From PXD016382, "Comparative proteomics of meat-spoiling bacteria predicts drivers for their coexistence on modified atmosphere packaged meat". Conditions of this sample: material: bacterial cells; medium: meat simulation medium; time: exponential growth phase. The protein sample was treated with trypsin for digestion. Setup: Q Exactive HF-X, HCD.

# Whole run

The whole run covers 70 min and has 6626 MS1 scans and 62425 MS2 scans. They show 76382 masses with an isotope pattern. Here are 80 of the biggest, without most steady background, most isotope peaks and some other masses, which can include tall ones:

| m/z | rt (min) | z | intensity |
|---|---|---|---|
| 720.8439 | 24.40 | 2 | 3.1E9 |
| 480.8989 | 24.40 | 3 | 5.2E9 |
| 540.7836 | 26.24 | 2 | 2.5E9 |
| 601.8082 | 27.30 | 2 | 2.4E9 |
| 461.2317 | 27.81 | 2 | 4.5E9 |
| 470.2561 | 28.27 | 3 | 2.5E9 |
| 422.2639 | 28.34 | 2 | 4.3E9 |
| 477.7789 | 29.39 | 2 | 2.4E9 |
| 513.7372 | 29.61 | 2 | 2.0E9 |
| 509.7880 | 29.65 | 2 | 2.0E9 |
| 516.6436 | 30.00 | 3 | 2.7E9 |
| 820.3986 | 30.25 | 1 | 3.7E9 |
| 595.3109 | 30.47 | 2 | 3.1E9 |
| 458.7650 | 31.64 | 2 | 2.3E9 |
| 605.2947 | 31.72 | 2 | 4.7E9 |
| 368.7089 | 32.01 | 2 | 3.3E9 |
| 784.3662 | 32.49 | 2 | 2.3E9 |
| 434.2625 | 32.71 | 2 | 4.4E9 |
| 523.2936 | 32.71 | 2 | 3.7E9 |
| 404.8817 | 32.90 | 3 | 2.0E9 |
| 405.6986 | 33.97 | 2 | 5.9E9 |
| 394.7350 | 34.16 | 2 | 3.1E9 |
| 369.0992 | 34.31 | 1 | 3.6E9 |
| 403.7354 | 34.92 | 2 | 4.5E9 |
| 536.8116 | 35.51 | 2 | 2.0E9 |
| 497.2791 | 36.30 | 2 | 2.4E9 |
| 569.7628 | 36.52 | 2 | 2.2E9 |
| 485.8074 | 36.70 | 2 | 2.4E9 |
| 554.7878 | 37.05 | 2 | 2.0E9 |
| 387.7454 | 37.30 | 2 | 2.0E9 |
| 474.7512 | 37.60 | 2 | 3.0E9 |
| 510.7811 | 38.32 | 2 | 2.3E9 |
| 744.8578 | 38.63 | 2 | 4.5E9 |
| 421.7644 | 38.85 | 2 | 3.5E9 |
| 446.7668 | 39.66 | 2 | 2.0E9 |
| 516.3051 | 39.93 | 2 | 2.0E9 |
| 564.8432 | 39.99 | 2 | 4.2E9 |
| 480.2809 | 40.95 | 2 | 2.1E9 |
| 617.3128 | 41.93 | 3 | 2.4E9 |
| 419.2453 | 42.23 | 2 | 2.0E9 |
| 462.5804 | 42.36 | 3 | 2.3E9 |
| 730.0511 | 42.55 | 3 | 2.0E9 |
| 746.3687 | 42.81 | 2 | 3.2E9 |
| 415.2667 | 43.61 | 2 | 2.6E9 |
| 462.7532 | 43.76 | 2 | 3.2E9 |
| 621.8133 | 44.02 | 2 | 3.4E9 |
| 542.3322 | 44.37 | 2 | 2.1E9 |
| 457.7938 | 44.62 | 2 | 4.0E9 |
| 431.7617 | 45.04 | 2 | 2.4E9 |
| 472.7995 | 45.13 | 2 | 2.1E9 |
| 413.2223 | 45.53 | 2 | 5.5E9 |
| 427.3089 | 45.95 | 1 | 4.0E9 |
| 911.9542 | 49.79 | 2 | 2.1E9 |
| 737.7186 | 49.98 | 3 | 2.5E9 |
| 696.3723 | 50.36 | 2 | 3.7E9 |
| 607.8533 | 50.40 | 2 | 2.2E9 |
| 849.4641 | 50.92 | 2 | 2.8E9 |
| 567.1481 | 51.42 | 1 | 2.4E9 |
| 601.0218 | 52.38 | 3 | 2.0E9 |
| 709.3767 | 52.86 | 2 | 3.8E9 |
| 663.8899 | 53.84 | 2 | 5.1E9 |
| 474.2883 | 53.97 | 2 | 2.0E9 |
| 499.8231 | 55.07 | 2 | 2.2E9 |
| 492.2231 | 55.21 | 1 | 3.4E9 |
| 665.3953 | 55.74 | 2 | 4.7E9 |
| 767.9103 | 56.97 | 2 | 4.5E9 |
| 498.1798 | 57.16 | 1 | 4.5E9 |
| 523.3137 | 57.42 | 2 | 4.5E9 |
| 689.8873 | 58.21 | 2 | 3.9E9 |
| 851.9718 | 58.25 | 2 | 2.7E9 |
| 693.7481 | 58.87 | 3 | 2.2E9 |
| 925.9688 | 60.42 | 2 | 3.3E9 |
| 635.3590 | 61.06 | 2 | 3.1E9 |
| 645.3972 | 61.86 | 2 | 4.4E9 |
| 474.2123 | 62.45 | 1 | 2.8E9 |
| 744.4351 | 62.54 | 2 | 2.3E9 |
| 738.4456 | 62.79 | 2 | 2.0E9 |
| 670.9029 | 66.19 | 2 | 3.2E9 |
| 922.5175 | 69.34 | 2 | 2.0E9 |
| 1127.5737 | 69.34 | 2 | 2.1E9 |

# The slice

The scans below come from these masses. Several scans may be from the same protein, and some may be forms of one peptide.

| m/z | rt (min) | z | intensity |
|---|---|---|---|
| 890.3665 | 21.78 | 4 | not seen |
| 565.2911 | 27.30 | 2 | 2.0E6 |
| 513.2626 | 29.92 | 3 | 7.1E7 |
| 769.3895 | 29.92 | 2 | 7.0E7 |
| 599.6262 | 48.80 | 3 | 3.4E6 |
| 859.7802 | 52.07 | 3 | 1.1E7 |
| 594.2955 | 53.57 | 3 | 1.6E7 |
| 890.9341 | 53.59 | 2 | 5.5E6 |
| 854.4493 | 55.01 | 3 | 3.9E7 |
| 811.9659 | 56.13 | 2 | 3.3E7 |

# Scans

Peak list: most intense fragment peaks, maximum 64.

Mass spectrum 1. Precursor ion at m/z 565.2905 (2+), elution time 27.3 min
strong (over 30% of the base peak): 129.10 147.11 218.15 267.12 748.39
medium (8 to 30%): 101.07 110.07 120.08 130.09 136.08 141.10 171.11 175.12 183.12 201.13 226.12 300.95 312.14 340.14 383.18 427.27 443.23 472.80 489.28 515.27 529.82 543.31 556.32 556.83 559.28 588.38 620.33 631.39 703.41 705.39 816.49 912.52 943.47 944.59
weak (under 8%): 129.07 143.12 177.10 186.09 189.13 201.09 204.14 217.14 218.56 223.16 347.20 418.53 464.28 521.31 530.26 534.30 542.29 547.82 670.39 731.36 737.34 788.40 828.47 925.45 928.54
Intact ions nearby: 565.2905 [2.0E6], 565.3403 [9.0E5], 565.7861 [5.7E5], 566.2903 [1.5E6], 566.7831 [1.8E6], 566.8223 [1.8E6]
Best match: none found

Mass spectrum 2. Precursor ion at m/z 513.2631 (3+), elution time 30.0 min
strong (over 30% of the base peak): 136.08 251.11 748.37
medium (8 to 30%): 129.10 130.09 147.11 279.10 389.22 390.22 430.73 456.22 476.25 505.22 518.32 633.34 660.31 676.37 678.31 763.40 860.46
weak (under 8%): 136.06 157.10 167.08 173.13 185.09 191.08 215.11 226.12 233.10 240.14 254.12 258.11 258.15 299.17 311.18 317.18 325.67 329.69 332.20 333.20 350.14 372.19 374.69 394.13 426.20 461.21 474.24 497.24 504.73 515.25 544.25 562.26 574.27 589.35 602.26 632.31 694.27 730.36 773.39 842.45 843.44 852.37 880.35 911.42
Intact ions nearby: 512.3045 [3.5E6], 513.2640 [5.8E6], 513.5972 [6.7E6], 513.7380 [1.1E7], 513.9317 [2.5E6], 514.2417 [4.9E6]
Best match: EKADAYPSSLSGGQK
Probability correct: 99%
Protein: Amino acid ABC transporter ATP-binding protein (RAK27_02835, A0AAW9JVS6)
Identified fragments:
129.10 y1-H2O
130.09 y1-NH3
136.08 imm Y
147.11 y1
240.14 b2-H2O
258.11 ADA internal
258.15 b2
311.18 b3-H2O
329.69 y7-H2O(2+)
332.20 y3
350.14 DAY internal
372.19 y4-NH3
389.22 y4
426.20 b4-H2O
430.73 y9(2+)
476.25 y5
497.24 b5-H2O
515.25 b5
632.31 b13(2+)
660.31 b6-H2O
676.37 y7
678.31 b6
763.40 y8
842.45 y9-H2O
843.44 y9-NH3
860.46 y9
Probably mixed in: DYDDKGWK [z=2] - b2 279.10, y2 333.20, y3 390.22, b3 394.13, y4 518.32, y5 633.34, y6 748.37, b7 880.35

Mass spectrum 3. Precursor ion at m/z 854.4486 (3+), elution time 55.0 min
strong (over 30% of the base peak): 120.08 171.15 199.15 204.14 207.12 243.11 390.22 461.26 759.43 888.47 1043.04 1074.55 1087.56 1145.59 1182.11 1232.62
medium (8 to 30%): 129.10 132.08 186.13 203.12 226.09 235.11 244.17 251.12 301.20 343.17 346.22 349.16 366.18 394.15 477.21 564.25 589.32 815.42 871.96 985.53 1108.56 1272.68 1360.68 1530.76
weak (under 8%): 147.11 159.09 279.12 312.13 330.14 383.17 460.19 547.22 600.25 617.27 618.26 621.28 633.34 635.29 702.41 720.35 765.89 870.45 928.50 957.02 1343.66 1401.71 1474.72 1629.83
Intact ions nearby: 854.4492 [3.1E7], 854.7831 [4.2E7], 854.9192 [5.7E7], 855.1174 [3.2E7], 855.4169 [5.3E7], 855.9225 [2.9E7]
Best match: VVFMDGGLIVEEGKPEEVFNQPK
Probability correct: 99%
Protein: Amino acid ABC transporter ATP-binding protein (RAK27_02835, A0AAW9JVS6)
Identified fragments:
120.08 imm F
129.10 y1-H2O
147.11 y1
171.15 a2
186.13 GK internal
199.15 b2
243.11 NQ internal
244.17 y2
251.12 FM-CO internal
279.12 FM internal
343.17 DGGL internal
346.22 b3
394.15 FMD internal
633.34 y5
765.89 y13(2+)
815.42 y14(2+)
871.96 y15(2+)
928.50 y16(2+)
957.02 y17(2+)
985.53 y18(2+)
1043.04 y19(2+)
1087.56 y9
1108.56 y20(2+)
1182.11 y21(2+)
1272.68 y11
1401.71 y12
1530.76 y13
1629.83 y14
Probably mixed in: SFNQSAWEGLQAWGK [z=2] - y2 204.14, b2 235.11, b3 349.16, y3 390.22, y4 461.26, b4 477.21, b5 564.25, y5 589.32, b6 635.29, y6 702.41, y7 759.43, y8 888.47, y9 1074.55, y10 1145.59, y11 1232.62, y12 1360.68, y13 1474.72

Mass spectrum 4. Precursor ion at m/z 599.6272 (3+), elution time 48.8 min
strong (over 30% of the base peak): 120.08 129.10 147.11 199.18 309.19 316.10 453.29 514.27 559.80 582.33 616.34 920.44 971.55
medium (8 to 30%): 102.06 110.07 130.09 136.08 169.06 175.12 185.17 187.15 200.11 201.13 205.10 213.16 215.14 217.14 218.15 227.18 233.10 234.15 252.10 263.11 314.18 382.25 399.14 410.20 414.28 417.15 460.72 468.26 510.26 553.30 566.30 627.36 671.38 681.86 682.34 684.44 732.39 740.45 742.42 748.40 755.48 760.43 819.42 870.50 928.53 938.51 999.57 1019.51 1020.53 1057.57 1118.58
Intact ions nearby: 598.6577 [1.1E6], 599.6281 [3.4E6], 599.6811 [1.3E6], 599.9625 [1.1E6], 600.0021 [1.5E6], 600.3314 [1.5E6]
Best match: EGM[Oxidation]TMIVVTHEMGFAK
Probability correct: 99%
Protein: Amino acid ABC transporter ATP-binding protein (RAK27_02835, A0AAW9JVS6)
Identified fragments:
102.06 a1
110.07 imm H
120.08 imm F
129.10 y1-H2O
130.09 y1-NH3
147.11 y1
169.06 b2-H2O
201.13 y2-NH3
218.15 y2
316.10 b3-H2O
410.20 y7(2+)
417.15 b4-H2O
460.72 y8(2+)
510.26 y9(2+)
559.80 y10(2+)
616.34 y11(2+)
681.86 y12(2+)
732.39 y13(2+)
920.44 y8
1019.51 y9
1118.58 y10

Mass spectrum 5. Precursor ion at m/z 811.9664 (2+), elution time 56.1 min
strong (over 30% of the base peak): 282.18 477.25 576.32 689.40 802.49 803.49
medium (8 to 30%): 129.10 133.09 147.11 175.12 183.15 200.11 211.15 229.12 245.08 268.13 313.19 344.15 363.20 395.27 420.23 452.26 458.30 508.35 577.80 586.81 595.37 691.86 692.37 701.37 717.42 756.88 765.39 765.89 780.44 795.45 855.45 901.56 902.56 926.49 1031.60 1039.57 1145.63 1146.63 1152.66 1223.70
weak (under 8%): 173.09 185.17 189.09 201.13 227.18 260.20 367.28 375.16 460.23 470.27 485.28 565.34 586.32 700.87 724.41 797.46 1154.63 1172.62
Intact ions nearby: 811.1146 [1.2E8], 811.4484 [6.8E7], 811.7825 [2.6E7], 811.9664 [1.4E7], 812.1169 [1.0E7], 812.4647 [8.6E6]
Best match: none found

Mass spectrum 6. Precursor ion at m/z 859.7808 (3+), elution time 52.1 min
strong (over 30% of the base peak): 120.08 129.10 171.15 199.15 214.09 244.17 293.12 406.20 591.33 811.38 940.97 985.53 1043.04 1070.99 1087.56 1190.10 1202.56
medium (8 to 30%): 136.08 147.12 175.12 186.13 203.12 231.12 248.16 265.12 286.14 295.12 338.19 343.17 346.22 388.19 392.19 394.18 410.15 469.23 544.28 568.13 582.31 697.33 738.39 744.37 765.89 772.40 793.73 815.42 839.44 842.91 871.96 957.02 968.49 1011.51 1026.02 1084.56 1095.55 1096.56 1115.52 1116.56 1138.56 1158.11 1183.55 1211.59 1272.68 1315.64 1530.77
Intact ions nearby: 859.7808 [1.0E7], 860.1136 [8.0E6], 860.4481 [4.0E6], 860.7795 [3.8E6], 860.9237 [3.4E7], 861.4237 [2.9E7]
Relative to scan 3, this peptide measures about 16.00 Da heavier. Shared peaks include scan 3's y11, y13, y13(2+), y14(2+), y15(2+), y17(2+), y18(2+) and y19(2+). Shifted by that mass, divided by the ion's charge: scan 3's y20(2+) to 1116.56, y21(2+) to 1190.10.
Best match: VVFM[Oxidation]DGGLIVEEGKPEEVFNQPK
Probability correct: 99%
Protein: Amino acid ABC transporter ATP-binding protein (RAK27_02835, A0AAW9JVS6)
Identified fragments:
120.08 imm F
129.10 y1-H2O
147.12 y1
171.15 a2
199.15 b2
244.17 y2
343.17 DGGL internal
346.22 b3
394.18 VFM[Oxidation] internal
410.15 FM[Oxidation]D internal
544.28 y9(2+)
765.89 y13(2+)
793.73 y21(3+)
815.42 y14(2+)
871.96 y15(2+)
957.02 y17(2+)
985.53 y18(2+)
1043.04 y19(2+)
1084.56 y20-CH4SO(2+)
1087.56 y9
1116.56 y20(2+)
1190.10 y21(2+)
1272.68 y11
1530.77 y13

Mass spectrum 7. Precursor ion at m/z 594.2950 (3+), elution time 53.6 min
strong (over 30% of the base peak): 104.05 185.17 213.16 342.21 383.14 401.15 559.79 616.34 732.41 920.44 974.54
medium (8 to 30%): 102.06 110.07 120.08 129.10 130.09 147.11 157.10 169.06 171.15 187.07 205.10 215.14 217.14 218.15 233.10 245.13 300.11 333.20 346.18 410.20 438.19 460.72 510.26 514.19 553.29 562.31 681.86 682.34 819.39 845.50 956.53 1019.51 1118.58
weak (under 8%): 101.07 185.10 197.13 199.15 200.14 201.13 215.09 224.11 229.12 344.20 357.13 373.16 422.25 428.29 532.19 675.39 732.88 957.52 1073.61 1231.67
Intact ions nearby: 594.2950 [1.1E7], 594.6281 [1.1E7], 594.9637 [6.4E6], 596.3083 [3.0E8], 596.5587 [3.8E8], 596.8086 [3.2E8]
Against scan 4, this peptide measures about 16.00 Da lighter. Recurring here: scan 4's y8, y8(2+), y9, y9(2+), y10, y10(2+), y11(2+) and y12(2+).
Best match: EGMTMIVVTHEMGFAK
Probability correct: 99%
Protein: Amino acid ABC transporter ATP-binding protein (RAK27_02835, A0AAW9JVS6)
Identified fragments:
102.06 a1
104.05 imm M
110.07 imm H
120.08 imm F
129.10 y1-H2O
130.09 y1-NH3
147.11 y1
169.06 b2-H2O
171.15 VV-CO internal
187.07 b2
199.15 VV internal
200.14 y2-H2O
201.13 y2-NH3
205.10 MT-CO internal
215.09 MT-H2O internal
217.14 MI-CO internal
218.15 y2
233.10 MT internal
245.13 MI internal
300.11 b3-H2O
344.20 MIV internal
346.18 TMI internal
401.15 b4-H2O
410.20 y7(2+)
422.25 y4
460.72 y8(2+)
510.26 y9(2+)
532.19 b5-H2O
553.29 y5
559.79 y10(2+)
616.34 y11(2+)
681.86 y12(2+)
819.39 y7
920.44 y8
1019.51 y9
1118.58 y10
1231.67 y11
Probably mixed in: LVEIGLTQWK [z=2] - b2 213.16, y2 333.20, b3 342.21, y4 562.31, y5 675.39, y6 732.41, y7 845.50, y8 974.54, y9 1073.61

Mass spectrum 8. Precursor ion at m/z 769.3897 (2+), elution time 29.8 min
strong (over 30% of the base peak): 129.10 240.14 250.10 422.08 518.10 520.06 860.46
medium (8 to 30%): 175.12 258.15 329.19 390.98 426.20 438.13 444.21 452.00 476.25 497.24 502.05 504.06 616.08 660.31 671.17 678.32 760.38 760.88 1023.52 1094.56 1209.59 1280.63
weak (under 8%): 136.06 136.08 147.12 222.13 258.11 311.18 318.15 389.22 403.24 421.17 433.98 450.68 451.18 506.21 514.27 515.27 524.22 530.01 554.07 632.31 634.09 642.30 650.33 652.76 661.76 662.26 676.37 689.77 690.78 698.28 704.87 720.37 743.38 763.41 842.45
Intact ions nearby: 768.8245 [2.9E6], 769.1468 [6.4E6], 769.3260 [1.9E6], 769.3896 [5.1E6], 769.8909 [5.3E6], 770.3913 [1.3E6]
Same neutral mass as scan 2, at another charge and at about the same time. Recurring here: that scan's b2, b6, y1, y4, y5, y7 and y9.
Best match: EKADAYPSSLSGGQK
Probability correct: 99%
Protein: Amino acid ABC transporter ATP-binding protein (RAK27_02835, A0AAW9JVS6)
Identified fragments:
129.10 y1-H2O
136.08 imm Y
147.12 y1
240.14 b2-H2O
258.11 ADA internal
258.15 b2
311.18 b3-H2O
329.19 b3
389.22 y4
426.20 b4-H2O
444.21 b4
476.25 y5
497.24 b5-H2O
650.33 a6
660.31 b6-H2O
676.37 y7
678.32 b6
704.87 y14(2+)
760.38 precursor-H2O(2+)
760.88 precursor-H2O(2+)+i
842.45 y9-H2O
860.46 y9
1023.52 y10
1094.56 y11
1209.59 y12
1280.63 y13

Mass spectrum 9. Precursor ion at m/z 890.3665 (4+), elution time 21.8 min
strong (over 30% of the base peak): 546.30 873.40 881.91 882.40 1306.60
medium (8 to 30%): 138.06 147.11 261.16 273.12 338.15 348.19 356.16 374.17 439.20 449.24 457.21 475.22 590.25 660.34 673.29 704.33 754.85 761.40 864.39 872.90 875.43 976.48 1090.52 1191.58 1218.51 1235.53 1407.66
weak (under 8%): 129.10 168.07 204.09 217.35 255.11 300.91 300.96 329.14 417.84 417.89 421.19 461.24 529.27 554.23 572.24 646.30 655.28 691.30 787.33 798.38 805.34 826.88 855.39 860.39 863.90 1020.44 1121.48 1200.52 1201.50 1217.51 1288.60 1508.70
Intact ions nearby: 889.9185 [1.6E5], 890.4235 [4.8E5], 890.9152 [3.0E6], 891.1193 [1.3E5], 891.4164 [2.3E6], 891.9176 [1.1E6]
Best match: none found

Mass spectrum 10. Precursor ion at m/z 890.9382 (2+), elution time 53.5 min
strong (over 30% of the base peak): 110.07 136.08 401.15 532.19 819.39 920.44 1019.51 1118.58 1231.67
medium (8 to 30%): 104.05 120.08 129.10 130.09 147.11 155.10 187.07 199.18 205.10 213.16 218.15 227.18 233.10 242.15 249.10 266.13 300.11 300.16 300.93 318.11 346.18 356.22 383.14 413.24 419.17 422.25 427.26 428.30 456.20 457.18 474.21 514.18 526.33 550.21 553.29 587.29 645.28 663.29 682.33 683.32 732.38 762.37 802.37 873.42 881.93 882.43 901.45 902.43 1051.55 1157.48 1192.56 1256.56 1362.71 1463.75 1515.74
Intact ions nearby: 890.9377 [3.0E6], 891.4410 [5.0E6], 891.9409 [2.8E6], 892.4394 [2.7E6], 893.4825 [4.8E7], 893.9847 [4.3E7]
Same neutral mass as scan 7, at another charge and at about the same time. Shared peaks include scan 7's y2, y4, y5, y7, y8, y9, y10 and y11.
Best match: EGMTMIVVTHEMGFAK
Probability correct: 99%
Protein: Amino acid ABC transporter ATP-binding protein (RAK27_02835, A0AAW9JVS6)
Identified fragments:
104.05 imm M
110.07 imm H
120.08 imm F
129.10 y1-H2O
130.09 y1-NH3
147.11 y1
187.07 b2
205.10 MT-CO internal
213.16 IV internal
218.15 y2
233.10 MT internal
300.11 b3-H2O
318.11 b3
346.18 TMI internal
401.15 b4-H2O
419.17 b4
422.25 y4
532.19 b5-H2O
550.21 b5
553.29 y5
645.28 b6-H2O
663.29 b6
682.33 y6
732.38 y13(2+)
762.37 b7
802.37 y7-NH3
819.39 y7
881.93 precursor-H2O(2+)
882.43 precursor-H2O(2+)+i
902.43 y8-H2O
920.44 y8
1019.51 y9
1118.58 y10
1231.67 y11
1362.71 y12
1463.75 y13

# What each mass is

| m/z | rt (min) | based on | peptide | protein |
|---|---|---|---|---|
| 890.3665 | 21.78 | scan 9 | not assigned | - |
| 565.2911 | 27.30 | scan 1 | not assigned | - |
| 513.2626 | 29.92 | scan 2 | EKADAYPSSLSGGQK | Amino acid ABC transporter ATP-binding protein (A0AAW9JVS6) |
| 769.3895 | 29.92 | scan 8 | EKADAYPSSLSGGQK | Amino acid ABC transporter ATP-binding protein (A0AAW9JVS6) |
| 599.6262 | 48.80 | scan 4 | EGM[Oxidation]TMIVVTHEMGFAK | Amino acid ABC transporter ATP-binding protein (A0AAW9JVS6) |
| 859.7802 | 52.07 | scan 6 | VVFM[Oxidation]DGGLIVEEGKPEEVFNQPK | Amino acid ABC transporter ATP-binding protein (A0AAW9JVS6) |
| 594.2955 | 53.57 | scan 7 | EGMTMIVVTHEMGFAK | Amino acid ABC transporter ATP-binding protein (A0AAW9JVS6) |
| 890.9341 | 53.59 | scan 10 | EGMTMIVVTHEMGFAK | Amino acid ABC transporter ATP-binding protein (A0AAW9JVS6) |
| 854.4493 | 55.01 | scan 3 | VVFMDGGLIVEEGKPEEVFNQPK | Amino acid ABC transporter ATP-binding protein (A0AAW9JVS6) |
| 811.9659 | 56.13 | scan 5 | not assigned | - |

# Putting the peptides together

- Scans 2, 3, 4, 6, 7, 8 and 10: 3 peptides of Amino acid ABC transporter ATP-binding protein (RAK27_02835, A0AAW9JVS6). These scans cover residues 130-144, 187-202 and 208-230 of its 243 residues.